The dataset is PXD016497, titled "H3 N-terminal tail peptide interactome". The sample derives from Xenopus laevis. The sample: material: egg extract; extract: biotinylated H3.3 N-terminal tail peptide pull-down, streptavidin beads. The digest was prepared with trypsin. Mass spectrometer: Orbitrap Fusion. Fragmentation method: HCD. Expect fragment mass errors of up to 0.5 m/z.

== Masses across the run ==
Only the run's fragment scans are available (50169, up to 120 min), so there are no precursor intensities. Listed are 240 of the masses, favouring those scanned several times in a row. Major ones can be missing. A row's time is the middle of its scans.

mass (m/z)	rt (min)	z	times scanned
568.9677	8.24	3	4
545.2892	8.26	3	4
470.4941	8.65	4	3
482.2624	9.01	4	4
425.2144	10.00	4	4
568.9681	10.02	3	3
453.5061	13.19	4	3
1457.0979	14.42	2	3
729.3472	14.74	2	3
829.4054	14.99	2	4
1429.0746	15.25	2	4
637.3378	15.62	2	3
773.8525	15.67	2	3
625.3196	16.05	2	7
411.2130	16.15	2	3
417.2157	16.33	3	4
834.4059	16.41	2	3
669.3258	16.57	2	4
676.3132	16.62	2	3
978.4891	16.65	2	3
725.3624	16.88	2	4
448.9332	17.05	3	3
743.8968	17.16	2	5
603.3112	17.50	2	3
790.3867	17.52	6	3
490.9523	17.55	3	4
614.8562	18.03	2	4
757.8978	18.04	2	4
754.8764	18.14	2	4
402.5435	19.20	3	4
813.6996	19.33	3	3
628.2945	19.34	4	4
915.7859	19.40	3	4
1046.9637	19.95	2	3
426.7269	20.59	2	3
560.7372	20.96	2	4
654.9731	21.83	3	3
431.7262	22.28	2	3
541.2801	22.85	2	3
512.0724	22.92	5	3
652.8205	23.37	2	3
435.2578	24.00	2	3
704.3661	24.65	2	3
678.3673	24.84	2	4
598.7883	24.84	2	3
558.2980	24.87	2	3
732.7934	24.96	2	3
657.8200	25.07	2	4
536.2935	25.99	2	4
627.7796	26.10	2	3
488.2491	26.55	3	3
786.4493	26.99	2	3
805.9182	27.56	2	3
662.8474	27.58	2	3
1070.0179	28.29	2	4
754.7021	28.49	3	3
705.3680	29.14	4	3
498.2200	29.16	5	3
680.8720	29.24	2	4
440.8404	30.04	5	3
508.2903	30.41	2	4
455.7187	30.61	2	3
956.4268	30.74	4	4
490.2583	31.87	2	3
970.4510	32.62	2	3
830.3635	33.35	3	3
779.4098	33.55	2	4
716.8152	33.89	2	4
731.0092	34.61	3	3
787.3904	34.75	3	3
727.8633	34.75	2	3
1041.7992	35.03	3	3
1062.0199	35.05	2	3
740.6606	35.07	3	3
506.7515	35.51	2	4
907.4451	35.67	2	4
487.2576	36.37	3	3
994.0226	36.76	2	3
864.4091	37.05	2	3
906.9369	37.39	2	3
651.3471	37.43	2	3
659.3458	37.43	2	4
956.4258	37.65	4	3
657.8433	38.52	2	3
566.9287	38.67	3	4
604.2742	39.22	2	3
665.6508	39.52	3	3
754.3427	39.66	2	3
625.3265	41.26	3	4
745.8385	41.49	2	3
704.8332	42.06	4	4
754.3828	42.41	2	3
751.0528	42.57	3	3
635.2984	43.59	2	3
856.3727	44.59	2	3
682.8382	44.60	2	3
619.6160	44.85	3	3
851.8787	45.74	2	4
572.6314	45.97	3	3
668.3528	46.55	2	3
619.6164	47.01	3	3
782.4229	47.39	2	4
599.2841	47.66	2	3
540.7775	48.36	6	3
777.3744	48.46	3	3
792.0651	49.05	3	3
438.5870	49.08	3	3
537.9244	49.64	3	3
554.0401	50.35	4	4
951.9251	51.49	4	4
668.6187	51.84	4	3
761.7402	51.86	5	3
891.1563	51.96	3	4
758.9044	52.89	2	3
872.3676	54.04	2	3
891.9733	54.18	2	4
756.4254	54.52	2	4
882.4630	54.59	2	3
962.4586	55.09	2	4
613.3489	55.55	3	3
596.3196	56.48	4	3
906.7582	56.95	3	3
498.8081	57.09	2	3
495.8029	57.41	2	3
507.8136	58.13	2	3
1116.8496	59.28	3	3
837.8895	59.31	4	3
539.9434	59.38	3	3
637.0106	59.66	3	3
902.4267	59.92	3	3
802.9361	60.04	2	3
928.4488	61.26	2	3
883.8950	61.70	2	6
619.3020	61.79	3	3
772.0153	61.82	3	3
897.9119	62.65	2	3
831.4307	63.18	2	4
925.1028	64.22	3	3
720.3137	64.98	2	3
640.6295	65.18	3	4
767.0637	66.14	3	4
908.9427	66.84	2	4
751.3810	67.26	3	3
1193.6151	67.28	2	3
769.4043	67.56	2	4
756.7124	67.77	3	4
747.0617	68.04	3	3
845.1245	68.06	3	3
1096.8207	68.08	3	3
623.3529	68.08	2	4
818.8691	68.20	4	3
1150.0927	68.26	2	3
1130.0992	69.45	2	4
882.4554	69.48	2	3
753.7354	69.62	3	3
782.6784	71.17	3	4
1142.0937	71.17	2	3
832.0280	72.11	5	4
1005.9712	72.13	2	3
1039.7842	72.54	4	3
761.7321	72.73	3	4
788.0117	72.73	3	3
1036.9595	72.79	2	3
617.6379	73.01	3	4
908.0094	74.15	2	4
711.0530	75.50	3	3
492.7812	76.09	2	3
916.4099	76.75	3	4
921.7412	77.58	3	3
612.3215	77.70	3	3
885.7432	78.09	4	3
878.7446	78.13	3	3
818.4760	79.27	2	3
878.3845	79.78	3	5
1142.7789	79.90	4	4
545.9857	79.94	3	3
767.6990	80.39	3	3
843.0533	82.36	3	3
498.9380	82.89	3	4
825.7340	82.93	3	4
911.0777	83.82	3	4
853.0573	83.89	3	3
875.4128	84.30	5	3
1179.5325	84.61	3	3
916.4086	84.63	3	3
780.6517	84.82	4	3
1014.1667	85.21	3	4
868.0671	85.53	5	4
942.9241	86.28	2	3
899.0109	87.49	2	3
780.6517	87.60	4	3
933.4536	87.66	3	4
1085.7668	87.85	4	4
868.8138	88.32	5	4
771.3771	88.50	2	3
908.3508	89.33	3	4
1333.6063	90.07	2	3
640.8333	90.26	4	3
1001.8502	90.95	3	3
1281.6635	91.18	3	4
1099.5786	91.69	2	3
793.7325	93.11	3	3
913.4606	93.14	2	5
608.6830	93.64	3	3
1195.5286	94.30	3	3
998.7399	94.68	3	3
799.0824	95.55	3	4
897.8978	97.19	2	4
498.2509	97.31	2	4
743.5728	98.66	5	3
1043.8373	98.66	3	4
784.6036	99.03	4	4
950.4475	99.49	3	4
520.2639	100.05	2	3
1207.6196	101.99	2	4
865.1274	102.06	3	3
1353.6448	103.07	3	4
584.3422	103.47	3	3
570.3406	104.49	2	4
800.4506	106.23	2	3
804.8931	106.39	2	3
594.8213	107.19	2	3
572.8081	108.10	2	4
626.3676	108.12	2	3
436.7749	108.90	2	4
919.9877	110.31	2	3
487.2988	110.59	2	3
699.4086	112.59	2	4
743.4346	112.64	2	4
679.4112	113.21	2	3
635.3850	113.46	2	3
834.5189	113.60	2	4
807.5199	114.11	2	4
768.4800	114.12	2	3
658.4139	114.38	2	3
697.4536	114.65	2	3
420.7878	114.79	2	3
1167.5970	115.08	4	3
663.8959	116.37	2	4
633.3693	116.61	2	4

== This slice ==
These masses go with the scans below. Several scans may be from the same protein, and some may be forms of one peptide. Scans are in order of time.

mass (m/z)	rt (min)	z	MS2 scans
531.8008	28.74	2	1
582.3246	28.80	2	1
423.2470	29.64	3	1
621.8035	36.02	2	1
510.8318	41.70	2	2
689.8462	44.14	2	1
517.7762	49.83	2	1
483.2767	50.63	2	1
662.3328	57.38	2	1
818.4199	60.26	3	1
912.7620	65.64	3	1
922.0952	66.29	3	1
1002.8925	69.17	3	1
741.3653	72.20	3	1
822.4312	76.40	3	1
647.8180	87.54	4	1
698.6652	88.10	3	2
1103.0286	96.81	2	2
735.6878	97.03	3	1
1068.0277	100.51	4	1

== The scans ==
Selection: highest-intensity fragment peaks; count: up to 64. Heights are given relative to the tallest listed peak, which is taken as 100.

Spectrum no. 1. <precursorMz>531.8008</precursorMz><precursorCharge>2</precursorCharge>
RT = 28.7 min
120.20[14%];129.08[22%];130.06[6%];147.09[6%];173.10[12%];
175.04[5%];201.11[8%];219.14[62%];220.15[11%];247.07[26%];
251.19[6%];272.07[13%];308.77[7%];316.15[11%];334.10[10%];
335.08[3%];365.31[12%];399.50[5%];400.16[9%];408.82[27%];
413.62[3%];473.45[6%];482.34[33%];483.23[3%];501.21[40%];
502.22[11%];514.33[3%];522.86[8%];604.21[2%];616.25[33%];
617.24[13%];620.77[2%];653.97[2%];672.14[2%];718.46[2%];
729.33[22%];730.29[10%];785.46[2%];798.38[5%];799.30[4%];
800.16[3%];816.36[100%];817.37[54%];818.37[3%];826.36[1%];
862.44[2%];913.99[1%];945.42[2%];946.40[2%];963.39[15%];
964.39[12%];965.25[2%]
Sequence: VFSLDTKPR (confidence 0.99)
Fragment assignments: y1 at 175.04; y2 at 272.07; y3 at 400.16; y4 at 501.21; y4^2+ at 251.19; y5 at 616.25; y5^2+ at 308.77; y6 at 729.33; y6^2+ at 365.31; y7 at 816.36; y7^2+ at 408.82; y8 at 963.39; y8^2+ at 482.34; b2 at 247.07; b3 at 334.10; y7-18 at 798.38; y8-18 at 945.42; y8-17 at 946.40; b3-18 at 316.15; a2 at 219.14; p-18^2+ at 522.86; y4 isotope at 502.22; y5 isotope at 617.24; y6 isotope at 730.29; y7 isotope at 817.37

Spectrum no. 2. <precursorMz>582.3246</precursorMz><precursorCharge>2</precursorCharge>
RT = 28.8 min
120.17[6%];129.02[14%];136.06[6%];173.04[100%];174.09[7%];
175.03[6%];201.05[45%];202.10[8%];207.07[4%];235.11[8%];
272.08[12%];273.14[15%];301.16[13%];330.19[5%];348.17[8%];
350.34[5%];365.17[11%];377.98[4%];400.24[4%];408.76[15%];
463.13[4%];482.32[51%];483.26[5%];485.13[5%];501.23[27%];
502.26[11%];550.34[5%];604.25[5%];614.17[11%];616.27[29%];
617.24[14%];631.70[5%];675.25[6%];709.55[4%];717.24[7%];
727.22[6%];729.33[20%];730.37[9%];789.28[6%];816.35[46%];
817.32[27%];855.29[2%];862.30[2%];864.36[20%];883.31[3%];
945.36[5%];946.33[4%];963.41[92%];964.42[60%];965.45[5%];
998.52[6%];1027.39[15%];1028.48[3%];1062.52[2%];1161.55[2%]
Against scan 1, the neutral mass is about 101.05 Da heavier. Recurring here: that scan's y4, y5, y6, y6^2+, y7, y7^2+, y8 and y8^2+. Moved by the same mass: that scan's b2 to 348.17 (b3 here).
Sequence: TVFSLDTKPR (confidence 0.99)
Fragment assignments: y1 at 175.03; y2 at 272.08; y3 at 400.24; y4 at 501.23; y5 at 616.27; y6 at 729.33; y6^2+ at 365.17; y7 at 816.35; y7^2+ at 408.76; y8 at 963.41; y8^2+ at 482.32; y9 at 1062.52; b2 at 201.05; b3 at 348.17; y8-18 at 945.36; b3-18 at 330.19; a2 at 173.04; a8 at 864.36; y4 isotope at 502.26; y5 isotope at 617.24; y6 isotope at 730.37; y7 isotope at 817.32; y8 isotope at 964.42

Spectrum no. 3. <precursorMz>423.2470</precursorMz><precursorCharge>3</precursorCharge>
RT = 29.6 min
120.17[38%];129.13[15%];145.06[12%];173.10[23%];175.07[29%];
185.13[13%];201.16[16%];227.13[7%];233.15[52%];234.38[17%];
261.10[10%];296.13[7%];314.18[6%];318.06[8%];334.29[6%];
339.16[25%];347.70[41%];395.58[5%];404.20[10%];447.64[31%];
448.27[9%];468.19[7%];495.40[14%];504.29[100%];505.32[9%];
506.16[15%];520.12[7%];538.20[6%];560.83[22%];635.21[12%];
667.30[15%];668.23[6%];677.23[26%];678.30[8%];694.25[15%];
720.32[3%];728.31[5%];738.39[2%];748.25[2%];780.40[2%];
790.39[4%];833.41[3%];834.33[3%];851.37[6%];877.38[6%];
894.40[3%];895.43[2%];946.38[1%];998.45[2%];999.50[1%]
Sequence: FLLSLPEHRR (confidence 0.99)
Fragment assignments: y1 at 175.07; y3 at 468.19; y5 at 694.25; y5^2+ at 347.70; y6^2+ at 404.20; y7 at 894.40; y7^2+ at 447.64; y8^2+ at 504.29; y9^2+ at 560.83; b2 at 261.10; y2-17 at 314.18; y5-17 at 677.23; y6-17 at 790.39; y7-17 at 877.38; y8-18^2+ at 495.40; a2 at 233.15; y5-17^2+ or y5-18^2+ at 339.16; immonium F at 120.17; y5-17 isotope at 678.30

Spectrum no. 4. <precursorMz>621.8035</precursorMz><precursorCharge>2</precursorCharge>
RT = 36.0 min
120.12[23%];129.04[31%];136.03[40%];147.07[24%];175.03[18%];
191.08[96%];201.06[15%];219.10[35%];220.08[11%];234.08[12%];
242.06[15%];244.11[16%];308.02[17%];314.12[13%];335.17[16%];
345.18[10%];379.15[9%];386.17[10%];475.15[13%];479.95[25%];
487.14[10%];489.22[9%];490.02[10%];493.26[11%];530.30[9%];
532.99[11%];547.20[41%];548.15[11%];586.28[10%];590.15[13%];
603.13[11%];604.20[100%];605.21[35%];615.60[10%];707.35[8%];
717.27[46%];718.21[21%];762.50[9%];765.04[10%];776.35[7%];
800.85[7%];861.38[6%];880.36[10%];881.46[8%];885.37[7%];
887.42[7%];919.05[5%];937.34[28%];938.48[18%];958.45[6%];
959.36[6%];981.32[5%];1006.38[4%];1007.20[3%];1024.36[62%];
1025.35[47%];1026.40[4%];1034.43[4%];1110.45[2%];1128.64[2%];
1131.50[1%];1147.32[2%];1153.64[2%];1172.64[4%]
Sequence: AFSGYLGPDTSK (confidence 0.99)
Fragment assignments: y1 at 147.07; y2 at 234.08; y3 at 335.17; y5 at 547.20; y6 at 604.20; y7 at 717.27; y8 at 880.36; y9 at 937.34; y10 at 1024.36; b2 at 219.10; y1-18 at 129.04; y10-18 at 1006.38; b2-18 at 201.06; b4-18 at 345.18; b8-17 at 776.35; a2 at 191.08; a10 at 981.32; y11^2+ or y6-18 at 586.28; immonium F at 120.12; immonium Y at 136.03; y5 isotope at 548.15; y6 isotope at 605.21; y7 isotope at 718.21; y9 isotope at 938.48; y10-18 isotope at 1007.20; y10 isotope at 1025.35

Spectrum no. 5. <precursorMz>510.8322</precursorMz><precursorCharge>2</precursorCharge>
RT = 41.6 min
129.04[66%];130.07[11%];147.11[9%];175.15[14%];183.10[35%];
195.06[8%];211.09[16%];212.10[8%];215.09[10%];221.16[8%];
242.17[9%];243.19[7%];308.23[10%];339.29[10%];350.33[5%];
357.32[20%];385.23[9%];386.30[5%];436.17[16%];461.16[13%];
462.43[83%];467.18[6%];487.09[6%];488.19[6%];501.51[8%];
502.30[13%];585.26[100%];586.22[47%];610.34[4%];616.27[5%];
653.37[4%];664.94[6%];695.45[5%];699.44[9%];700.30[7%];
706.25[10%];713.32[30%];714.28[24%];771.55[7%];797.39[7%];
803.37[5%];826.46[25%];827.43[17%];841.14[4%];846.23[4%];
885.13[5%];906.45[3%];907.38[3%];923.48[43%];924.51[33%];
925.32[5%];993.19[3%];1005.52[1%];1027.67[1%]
Sequence: PPIKPIISR (confidence 0.99)
Fragment assignments: y1 at 175.15; y4 at 488.19; y5 at 585.26; y6 at 713.32; y6^2+ at 357.32; y7 at 826.46; y8 at 923.48; y8^2+ at 462.43; b2 at 195.06; b3 at 308.23; b4 at 436.17; y6-18 at 695.45; y8-17 at 906.45; y5 isotope at 586.22; y7 isotope at 827.43

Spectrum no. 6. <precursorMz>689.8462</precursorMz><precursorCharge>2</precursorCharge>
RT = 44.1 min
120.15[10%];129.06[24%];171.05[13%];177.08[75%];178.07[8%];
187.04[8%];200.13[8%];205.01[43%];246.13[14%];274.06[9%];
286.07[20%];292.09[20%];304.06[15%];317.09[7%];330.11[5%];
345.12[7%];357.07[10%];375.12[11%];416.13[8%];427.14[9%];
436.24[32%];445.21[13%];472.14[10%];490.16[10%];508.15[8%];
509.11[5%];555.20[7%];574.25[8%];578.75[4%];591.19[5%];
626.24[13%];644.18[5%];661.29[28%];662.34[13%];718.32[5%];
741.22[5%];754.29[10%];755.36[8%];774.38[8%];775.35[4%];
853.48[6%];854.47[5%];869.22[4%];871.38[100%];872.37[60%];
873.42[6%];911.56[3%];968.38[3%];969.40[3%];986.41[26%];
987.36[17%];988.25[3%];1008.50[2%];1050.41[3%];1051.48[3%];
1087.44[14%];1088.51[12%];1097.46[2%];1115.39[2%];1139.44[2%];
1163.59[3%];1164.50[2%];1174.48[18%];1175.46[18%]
Sequence: GFSTDPISEQAKV (confidence 0.99)
Fragment assignments: y2 at 246.13; y3 at 317.09; y4 at 445.21; y5 at 574.25; y6 at 661.29; y7 at 774.38; y8 at 871.38; y8^2+ at 436.24; y9 at 986.41; y10 at 1087.44; y11 at 1174.48; b2 at 205.01; b3 at 292.09; b5 at 508.15; b7 at 718.32; y4-18 at 427.14; y6-17 at 644.18; y8-18 at 853.48; y9-18 at 968.38; y9-17 at 969.40; y11-18^2+ at 578.75; b2-18 at 187.04; b3-18 at 274.06; b4-18 at 375.12; b5-18 at 490.16; b11-18 at 1115.39; a2 at 177.08; immonium F at 120.15; y6 isotope at 662.34; y7 isotope at 775.35; y8 isotope at 872.37; y9 isotope at 987.36; y10 isotope at 1088.51

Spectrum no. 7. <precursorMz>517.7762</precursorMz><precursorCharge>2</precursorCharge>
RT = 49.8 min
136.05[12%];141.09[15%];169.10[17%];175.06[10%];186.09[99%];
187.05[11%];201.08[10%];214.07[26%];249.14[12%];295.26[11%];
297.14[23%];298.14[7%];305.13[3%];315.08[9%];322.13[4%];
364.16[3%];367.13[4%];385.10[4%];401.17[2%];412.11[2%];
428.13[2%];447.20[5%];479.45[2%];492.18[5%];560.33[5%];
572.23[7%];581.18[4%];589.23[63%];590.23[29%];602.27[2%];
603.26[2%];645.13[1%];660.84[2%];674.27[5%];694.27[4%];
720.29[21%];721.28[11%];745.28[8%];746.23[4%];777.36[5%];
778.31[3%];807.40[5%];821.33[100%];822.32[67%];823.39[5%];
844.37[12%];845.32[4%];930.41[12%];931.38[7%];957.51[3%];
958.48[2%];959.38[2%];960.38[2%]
Sequence: NVTMPAVFR (confidence 0.99)
Fragment assignments: y1 at 175.06; y2 at 322.13; y4 at 492.18; y5 at 589.23; y5^2+ at 295.26; y6 at 720.29; y7 at 821.33; b2 at 214.07; b3 at 315.08; y2-17 at 305.13; y5-17 at 572.23; b3-18 at 297.14; b4-18 at 428.13; a2 at 186.09; y5 isotope at 590.23; y6 isotope at 721.28; y7 isotope at 822.32

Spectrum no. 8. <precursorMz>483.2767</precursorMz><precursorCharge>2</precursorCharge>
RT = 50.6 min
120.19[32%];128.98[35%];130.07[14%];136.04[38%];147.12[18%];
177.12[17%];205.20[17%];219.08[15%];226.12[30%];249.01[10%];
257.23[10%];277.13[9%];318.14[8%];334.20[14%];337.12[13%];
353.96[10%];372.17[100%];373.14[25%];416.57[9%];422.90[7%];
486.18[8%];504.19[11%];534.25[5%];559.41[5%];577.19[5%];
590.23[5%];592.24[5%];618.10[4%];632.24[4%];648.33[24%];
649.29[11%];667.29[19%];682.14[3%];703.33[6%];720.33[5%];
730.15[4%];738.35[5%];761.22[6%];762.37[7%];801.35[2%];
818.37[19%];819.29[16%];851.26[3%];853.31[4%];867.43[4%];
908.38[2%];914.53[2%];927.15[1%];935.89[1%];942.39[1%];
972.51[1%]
Sequence: FGIYLPQK (confidence 0.95)
Fragment assignments: y1 at 147.12; y3 at 372.17; y5 at 648.33; y7 at 818.37; b2 at 205.20; b3 at 318.14; y1-18 at 128.98; a2 at 177.12; immonium Y at 136.04; y3 isotope at 373.14; y5 isotope at 649.29

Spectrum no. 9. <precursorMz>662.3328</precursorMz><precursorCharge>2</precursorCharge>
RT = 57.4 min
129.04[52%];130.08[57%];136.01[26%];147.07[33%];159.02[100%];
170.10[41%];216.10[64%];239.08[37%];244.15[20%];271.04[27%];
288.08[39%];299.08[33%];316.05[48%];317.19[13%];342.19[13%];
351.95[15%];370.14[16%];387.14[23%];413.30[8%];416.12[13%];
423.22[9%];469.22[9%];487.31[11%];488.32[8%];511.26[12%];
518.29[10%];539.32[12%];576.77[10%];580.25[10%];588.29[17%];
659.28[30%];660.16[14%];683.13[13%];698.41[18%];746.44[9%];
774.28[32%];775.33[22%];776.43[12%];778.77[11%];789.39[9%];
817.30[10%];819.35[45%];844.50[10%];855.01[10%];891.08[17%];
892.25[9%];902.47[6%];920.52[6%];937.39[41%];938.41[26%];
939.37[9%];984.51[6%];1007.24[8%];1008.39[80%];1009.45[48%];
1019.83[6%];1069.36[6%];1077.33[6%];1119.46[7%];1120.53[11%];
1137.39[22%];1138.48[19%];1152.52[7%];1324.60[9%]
Sequence: WEAYDATQLVK (confidence 0.99)
Fragment assignments: y1 at 147.07; y4 at 487.31; y5 at 588.29; y6 at 659.28; y7 at 774.28; y8 at 937.39; y9 at 1008.39; y10 at 1137.39; b2 at 316.05; b3 at 387.14; y1-18 at 129.04; y3-17 at 342.19; y8-17 at 920.52; y10-18 at 1119.46; y10-17 at 1120.53; a2 at 288.08; y4-18 or y8^2+ at 469.22; immonium Y at 136.01; y6 isotope at 660.16; y8 isotope at 938.41; y9 isotope at 1009.45; y10 isotope at 1138.48

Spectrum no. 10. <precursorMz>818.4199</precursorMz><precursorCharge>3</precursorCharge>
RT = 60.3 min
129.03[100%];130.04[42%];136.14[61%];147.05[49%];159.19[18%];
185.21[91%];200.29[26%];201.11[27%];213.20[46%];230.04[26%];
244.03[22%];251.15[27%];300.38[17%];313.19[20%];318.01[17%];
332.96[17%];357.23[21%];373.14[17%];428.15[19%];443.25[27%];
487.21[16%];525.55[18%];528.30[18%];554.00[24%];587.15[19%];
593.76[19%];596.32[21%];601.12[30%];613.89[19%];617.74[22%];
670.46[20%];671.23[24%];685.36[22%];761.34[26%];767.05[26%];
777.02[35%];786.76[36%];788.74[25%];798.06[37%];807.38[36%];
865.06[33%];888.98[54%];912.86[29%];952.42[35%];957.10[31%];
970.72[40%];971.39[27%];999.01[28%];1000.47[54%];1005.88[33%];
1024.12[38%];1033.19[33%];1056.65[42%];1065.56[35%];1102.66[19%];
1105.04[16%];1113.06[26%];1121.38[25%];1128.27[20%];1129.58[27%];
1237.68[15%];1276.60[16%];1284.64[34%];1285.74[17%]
Sequence: VLETAYYDTLGVKPNSTPDELK (confidence 0.99)
Fragment assignments: y1 at 147.05; y5 at 601.12; y9 at 1000.47; y12 at 1284.64; y15^2+ at 807.38; y16^2+ at 888.98; y17^2+ at 970.72; y18^2+ at 1005.88; y18^3+ at 671.23; y19^2+ at 1056.65; y20^2+ at 1121.38; b2 at 213.20; b4 at 443.25; b11^2+ at 613.89; b19^2+ at 1033.19; y1-18 at 129.03; y4-17 at 487.21; y6-17 at 685.36; b14-18^2+ at 767.05; b19-18^2+ at 1024.12; a2 at 185.21; immonium Y at 136.14; y12 isotope at 1285.74

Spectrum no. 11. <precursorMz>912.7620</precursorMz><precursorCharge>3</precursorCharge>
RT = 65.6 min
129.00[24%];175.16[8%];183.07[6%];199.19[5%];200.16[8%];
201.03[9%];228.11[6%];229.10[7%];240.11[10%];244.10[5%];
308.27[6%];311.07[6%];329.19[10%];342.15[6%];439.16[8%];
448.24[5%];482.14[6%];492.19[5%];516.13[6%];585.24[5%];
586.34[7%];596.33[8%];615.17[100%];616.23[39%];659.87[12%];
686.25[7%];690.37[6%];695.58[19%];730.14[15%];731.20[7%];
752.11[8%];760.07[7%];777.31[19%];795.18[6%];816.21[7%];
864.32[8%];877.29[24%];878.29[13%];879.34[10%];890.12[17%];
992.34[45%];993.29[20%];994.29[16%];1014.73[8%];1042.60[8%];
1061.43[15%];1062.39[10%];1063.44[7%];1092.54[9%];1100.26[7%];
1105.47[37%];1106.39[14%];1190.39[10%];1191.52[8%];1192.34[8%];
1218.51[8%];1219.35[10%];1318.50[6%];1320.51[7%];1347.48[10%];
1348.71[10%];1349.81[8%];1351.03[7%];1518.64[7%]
Sequence: KVVEETEDMEQAELIDFDPSQQR (confidence 0.99)
Fragment assignments: y5 at 615.17; y5^2+ at 308.27; y6 at 730.14; y7 at 877.29; y8 at 992.34; y9 at 1105.47; y10 at 1218.51; y11 at 1347.48; b2 at 228.11; b5 at 585.24; b6 at 686.25; b10 at 1190.39; b11 at 1318.50; b11^2+ at 659.87; b12^2+ at 695.58; b13 at 1518.64; b14^2+ at 816.21; a2 at 200.16; b9 or b18^2+ at 1061.43; y5 isotope at 616.23; y6 isotope at 731.20; y7 isotope at 878.29; y8 isotope at 993.29; y9 isotope at 1106.39; b10 isotope at 1191.52

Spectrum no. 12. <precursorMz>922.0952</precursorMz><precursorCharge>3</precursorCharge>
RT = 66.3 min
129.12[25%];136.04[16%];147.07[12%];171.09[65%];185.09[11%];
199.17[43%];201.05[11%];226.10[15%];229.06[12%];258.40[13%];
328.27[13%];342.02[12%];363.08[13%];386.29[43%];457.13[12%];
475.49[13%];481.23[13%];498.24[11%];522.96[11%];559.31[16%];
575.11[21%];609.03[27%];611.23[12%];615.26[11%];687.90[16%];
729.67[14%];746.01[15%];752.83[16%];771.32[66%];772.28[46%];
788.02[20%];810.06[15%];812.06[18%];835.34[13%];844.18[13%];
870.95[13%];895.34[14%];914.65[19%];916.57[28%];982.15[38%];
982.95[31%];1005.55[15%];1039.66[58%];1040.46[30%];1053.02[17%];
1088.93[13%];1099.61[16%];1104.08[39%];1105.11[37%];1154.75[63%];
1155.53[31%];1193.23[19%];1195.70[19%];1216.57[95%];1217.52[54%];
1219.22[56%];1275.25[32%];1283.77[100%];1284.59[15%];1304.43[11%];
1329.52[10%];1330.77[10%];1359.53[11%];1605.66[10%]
Sequence: VVEETEDMEQAELIDFDPSQQRR (confidence 0.99)
Fragment assignments: y6 at 771.32; y6^2+ at 386.29; y9^2+ at 575.11; y11^2+ at 687.90; y13^2+ at 788.02; y15^2+ at 916.57; y16^2+ at 982.15; y17^2+ at 1039.66; y18^2+ at 1104.08; y19^2+ at 1154.75; y20^2+ at 1219.22; y21^2+ at 1283.77; b2 at 199.17; b3 at 328.27; b4 at 457.13; a2 at 171.09

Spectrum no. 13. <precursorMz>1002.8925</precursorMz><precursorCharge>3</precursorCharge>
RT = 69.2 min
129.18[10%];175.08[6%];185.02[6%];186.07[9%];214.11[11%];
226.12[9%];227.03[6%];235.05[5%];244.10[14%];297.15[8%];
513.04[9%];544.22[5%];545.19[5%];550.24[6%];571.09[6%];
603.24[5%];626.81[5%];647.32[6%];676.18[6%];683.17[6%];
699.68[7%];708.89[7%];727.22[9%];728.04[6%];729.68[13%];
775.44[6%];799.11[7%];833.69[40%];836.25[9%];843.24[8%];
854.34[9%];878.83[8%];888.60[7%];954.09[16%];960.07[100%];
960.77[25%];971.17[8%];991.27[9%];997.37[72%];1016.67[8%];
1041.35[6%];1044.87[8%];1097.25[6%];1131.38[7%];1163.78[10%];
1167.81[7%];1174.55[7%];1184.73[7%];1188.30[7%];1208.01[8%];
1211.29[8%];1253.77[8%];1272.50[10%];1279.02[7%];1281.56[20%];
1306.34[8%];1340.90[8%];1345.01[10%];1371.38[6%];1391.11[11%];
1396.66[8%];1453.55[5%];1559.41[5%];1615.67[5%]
Sequence: NVTMPAVFRAPIRPDIVNFVHTNLRK selected as M+1 (confidence 0.75)
Fragment assignments: y11 at 1340.90; y16^2+ at 960.07; y22^3+ at 854.34; y24^2+ at 1396.66; b2 at 214.11; b9 at 1016.67; b10^2+ at 544.22; b11 at 1184.73; b13^2+ at 727.22; b15^2+ at 833.69; b25^3+ at 954.09; y1-18 at 129.18; b3-18 at 297.15; a2 at 186.07

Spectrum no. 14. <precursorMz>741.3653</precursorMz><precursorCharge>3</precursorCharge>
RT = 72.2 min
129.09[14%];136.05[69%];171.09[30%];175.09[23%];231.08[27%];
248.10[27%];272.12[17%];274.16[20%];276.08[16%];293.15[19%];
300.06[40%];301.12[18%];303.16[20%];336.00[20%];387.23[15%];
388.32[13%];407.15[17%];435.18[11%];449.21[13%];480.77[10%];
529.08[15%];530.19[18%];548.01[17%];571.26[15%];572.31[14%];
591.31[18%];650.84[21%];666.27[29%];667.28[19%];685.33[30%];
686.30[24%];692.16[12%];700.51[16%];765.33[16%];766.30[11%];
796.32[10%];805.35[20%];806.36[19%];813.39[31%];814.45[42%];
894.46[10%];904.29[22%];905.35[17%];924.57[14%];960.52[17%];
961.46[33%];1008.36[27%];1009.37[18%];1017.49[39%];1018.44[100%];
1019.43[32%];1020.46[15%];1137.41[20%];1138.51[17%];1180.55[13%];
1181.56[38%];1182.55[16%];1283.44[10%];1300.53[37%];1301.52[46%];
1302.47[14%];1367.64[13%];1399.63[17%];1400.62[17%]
Sequence: QFVGDYLVYENEVTFDRK (confidence 0.99)
Fragment assignments: y2 at 303.16; y5 at 666.27; y6 at 765.33; y7 at 894.46; y8 at 1008.36; y9 at 1137.41; y10 at 1300.53; y10^2+ at 650.84; y11 at 1399.63; y11^2+ at 700.51; y15^2+ at 924.57; b2 at 276.08; b16^2+ at 960.52; y1-18 at 129.09; b5-18 at 529.08; b5-17 at 530.19; b7-18 at 805.35; b8-18 at 904.29; a2 at 248.10; immonium Y at 136.05; y8 isotope at 1009.37; y9 isotope at 1138.51; y11 isotope at 1400.62

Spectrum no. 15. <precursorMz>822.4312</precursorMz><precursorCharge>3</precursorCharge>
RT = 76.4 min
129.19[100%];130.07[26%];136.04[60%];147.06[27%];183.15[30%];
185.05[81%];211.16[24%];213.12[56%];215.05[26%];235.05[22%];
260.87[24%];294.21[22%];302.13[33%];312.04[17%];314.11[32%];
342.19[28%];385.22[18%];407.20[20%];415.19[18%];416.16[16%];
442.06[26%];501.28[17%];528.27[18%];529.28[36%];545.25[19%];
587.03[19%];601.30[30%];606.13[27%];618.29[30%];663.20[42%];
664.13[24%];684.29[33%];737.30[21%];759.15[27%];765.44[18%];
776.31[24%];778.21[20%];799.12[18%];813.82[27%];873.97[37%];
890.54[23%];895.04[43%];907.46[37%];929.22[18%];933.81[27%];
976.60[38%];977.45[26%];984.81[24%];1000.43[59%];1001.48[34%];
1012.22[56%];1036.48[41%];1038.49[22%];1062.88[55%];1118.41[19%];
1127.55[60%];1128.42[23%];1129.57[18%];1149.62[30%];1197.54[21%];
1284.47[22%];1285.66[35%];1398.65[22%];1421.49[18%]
Sequence: VLETAYYDILGVKPNSTPDELK (confidence 0.99)
Fragment assignments: y1 at 147.06; y5 at 601.30; y9 at 1000.43; y12 at 1284.47; y15^2+ at 813.82; y16^2+ at 895.04; y17^2+ at 976.60; y18^2+ at 1012.22; y19^2+ at 1062.88; y20^2+ at 1127.55; b2 at 213.12; b3 at 342.19; y1-18 at 129.19; a2 at 185.05; a3 at 314.11; a4 at 415.19; immonium Y at 136.04; y9 isotope at 1001.48

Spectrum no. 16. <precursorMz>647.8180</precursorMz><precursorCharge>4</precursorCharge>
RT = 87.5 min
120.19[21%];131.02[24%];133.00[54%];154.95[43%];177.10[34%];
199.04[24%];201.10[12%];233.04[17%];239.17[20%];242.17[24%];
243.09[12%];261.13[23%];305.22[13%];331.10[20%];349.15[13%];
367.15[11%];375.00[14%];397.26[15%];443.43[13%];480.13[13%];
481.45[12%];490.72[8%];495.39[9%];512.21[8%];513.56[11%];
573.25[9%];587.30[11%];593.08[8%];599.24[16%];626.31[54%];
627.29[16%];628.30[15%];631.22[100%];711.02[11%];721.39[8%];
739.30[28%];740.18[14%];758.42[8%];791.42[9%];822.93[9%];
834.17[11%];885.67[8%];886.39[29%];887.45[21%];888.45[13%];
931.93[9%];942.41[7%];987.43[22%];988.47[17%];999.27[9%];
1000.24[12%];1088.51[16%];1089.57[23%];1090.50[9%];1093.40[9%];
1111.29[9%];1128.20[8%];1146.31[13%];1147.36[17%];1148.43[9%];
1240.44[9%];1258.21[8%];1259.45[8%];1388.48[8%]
Sequence: LQEGYDHSYFFITTFINDHIK (confidence 0.99)
Fragment assignments: y3 at 397.26; y3^2+ at 199.04; y4 at 512.21; y5 at 626.31; y6 at 739.30; y7 at 886.39; y8 at 987.43; y9 at 1088.51; y15^2+ at 942.41; b9 at 1093.40; b10 at 1240.44; y6-18 at 721.39; b5-18 at 573.25; b2 or y2-18 at 242.17; y5 isotope at 627.29; y6 isotope at 740.18; y7 isotope at 887.45; y8 isotope at 988.47

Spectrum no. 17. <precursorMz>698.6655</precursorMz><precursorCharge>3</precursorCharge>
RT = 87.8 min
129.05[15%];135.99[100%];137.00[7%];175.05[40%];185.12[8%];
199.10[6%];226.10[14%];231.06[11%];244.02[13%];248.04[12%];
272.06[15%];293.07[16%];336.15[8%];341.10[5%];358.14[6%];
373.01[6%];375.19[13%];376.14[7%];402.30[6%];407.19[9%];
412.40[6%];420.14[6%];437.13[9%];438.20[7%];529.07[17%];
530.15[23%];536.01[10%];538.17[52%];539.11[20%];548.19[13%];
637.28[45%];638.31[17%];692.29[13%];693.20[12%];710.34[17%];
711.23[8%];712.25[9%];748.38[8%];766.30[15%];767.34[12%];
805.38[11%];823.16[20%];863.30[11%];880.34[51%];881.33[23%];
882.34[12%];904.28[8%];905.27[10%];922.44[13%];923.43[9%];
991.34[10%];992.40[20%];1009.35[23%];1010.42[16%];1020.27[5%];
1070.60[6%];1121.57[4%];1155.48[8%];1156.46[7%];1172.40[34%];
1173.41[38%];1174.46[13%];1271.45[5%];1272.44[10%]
Relative to scan 14, the neutral mass is about 128.10 Da lighter. Shifted by that mass: scan 14's y2 to 175.05 (y1 here), y5 to 538.17 (y4 here), y6 to 637.28 (y5 here), y7 to 766.30 (y6 here), y8 to 880.34 (y7 here).
Sequence: QFVGDYLVYENEVTFDR (confidence 0.99)
Fragment assignments: y1 at 175.05; y3 at 437.13; y4 at 538.17; y5 at 637.28; y6 at 766.30; y7 at 880.34; y8 at 1009.35; y9 at 1172.40; y10 at 1271.45; b3 at 375.19; b6 at 710.34; b8 at 922.44; y2-18 at 272.06; y3-17 at 420.14; y6-18 at 748.38; y7-17 at 863.30; y8-18 at 991.34; y8-17 at 992.40; y9-17 at 1155.48; b3-17 at 358.14; b5-17 at 530.15; b7-18 at 805.38; a2 at 248.04; immonium Y at 135.99; y4 isotope at 539.11; y5 isotope at 638.31; b6 isotope at 711.23; y7 isotope at 881.33; b8 isotope at 923.43; y8 isotope at 1010.42; y9-17 isotope at 1156.46

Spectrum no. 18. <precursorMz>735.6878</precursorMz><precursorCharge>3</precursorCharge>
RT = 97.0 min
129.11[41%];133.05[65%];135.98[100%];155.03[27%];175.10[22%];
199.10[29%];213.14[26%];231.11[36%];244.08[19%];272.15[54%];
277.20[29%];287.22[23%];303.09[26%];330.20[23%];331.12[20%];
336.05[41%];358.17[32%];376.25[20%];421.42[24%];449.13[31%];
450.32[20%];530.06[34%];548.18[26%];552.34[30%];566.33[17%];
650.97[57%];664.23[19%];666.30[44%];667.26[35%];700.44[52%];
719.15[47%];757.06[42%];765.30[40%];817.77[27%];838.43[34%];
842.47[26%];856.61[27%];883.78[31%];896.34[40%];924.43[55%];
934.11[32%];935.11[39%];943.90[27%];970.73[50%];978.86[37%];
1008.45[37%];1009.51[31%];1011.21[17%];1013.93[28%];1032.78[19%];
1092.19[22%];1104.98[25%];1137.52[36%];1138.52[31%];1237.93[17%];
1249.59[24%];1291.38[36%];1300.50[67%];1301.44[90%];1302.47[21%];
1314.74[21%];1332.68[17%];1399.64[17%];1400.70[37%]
Compared with scan 14, the neutral mass is about 17.03 Da lighter. The peaks in common include scan 14's y6, y8, y9, y10, y10^2+, y11, y11^2+ and y15^2+.
Sequence: [-17.0265]-QFVGDYLVYENEVTFDRK (confidence 0.99)
Fragment assignments: y2 at 303.09; y5 at 666.30; y6 at 765.30; y8 at 1008.45; y9 at 1137.52; y10 at 1300.50; y10^2+ at 650.97; y11 at 1399.64; y11^2+ at 700.44; y12^2+ at 757.06; y13^2+ at 838.43; y14^2+ at 896.34; y15^2+ at 924.43; b3 at 358.17; b5 at 530.06; y1-18 at 129.11; y4-17 at 548.18; a2 at 231.11; a3 at 330.20; immonium Y at 135.98; y9 isotope at 1138.52

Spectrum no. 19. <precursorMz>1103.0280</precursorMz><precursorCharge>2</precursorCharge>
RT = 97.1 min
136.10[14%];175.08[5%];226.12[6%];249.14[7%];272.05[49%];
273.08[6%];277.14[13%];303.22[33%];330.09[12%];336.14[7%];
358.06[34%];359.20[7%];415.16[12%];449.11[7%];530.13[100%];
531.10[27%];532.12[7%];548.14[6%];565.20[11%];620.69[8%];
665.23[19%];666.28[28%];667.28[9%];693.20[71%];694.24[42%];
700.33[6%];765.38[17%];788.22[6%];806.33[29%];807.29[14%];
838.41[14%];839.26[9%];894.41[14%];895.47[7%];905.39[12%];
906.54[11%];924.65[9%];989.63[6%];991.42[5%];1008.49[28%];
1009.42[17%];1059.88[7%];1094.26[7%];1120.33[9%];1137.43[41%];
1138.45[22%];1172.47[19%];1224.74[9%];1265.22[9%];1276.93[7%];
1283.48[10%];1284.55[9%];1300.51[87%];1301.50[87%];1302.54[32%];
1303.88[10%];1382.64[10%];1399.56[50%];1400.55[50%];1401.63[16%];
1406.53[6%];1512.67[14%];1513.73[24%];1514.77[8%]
Same neutral mass as scan 18, in a different charge state and at about the same time. Recurring here: that scan's y6, y8, y9, y10, y11, y11^2+, y13^2+ and y15^2+.
Sequence: [-17.0265]-QFVGDYLVYENEVTFDRK (confidence 0.99)
Fragment assignments: y2 at 303.22; y4 at 565.20; y5 at 666.28; y6 at 765.38; y7 at 894.41; y8 at 1008.49; y9 at 1137.43; y10 at 1300.51; y11 at 1399.56; y11^2+ at 700.33; y12 at 1512.67; y13^2+ at 838.41; y15^2+ at 924.65; b3 at 358.06; b4 at 415.16; b5 at 530.13; b6 at 693.20; b7 at 806.33; b8 at 905.39; y4-17 at 548.14; y8-17 at 991.42; y11-17 at 1382.64; b7-18 at 788.22; a3 at 330.09; a6 at 665.23; y10-17 or a11 at 1283.48; immonium Y at 136.10; b3 isotope at 359.20; b5 isotope at 531.10; y5 isotope at 667.28; b6 isotope at 694.24; b7 isotope at 807.29; y7 isotope at 895.47; y8 isotope at 1009.42; y9 isotope at 1138.45; y10 isotope at 1301.50; y11 isotope at 1400.55

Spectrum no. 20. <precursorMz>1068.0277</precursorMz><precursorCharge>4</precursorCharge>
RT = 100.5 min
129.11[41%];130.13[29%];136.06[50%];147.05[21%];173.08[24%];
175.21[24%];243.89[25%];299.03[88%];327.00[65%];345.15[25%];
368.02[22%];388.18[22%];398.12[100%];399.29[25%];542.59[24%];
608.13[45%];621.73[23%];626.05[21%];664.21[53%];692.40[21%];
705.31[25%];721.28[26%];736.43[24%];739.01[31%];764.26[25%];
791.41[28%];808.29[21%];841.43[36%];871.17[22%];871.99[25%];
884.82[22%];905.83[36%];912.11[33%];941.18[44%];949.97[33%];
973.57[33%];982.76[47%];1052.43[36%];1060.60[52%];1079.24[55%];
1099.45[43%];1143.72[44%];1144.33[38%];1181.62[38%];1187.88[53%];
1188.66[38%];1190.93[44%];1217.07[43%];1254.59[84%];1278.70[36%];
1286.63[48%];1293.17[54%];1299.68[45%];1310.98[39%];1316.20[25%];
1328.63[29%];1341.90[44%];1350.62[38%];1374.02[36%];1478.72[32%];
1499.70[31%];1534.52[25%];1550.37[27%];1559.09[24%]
Sequence: no reliable match

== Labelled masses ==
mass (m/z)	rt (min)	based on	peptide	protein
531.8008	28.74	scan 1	VFSLDTKPR	zpy1.L
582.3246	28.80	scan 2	TVFSLDTKPR	zpy1.L
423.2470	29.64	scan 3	FLLSLPEHRR	psmd6.L
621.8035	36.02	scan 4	AFSGYLGPDTSK	esd.S
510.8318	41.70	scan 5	PPIKPIISR	zpy1.L
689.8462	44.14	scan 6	GFSTDPISEQAKV	zpy1.L
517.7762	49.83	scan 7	NVTMPAVFR	rpl4-a
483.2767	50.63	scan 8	FGIYLPQK	esd.S
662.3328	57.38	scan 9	WEAYDATQLVK	esd.S
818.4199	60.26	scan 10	VLETAYYDTLGVKPNSTPDELK	a variant or close relative of dnaja1.L
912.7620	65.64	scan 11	KVVEETEDMEQAELIDFDPSQQR	dnaja1.L
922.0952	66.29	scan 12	VVEETEDMEQAELIDFDPSQQRR	dnaja1.L
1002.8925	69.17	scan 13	NVTMPAVFRAPIRPDIVNFVHTNLRK selected as M+1 (uncertain)	rpl4-a, if the peptide is right
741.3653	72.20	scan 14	QFVGDYLVYENEVTFDRK	zpy1.L
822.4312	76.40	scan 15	VLETAYYDILGVKPNSTPDELK	dnaja1.L
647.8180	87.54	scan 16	LQEGYDHSYFFITTFINDHIK	esd.S
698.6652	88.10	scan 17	QFVGDYLVYENEVTFDR	zpy1.L
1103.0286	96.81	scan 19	[-17.0265]-QFVGDYLVYENEVTFDRK	zpy1.L
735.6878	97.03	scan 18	[-17.0265]-QFVGDYLVYENEVTFDRK	zpy1.L
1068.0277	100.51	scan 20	unknown	-

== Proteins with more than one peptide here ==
- Scans 1, 2, 5, 6, 14, 17, 18 and 19: 6 peptides of Uncharacterized protein zpy1.L isoform X1 (zpy1.L, A0A8J0USK1). These scans cover residues 616-625, 662-679, 682-690 and 723-735 of its 947 residues.
- Scans 4, 8, 9 and 16: 4 peptides of S-formylglutathione hydrolase (esd.S, A0A1L8H9J8). These scans cover residues 32-39, 187-209 and 254-274 of its 282 residues.
- Scans 10, 11, 12 and 15: 4 peptides of DnaJ homolog subfamily A member 1 (dnaja1.L, Q8AVG6) or of its close relatives.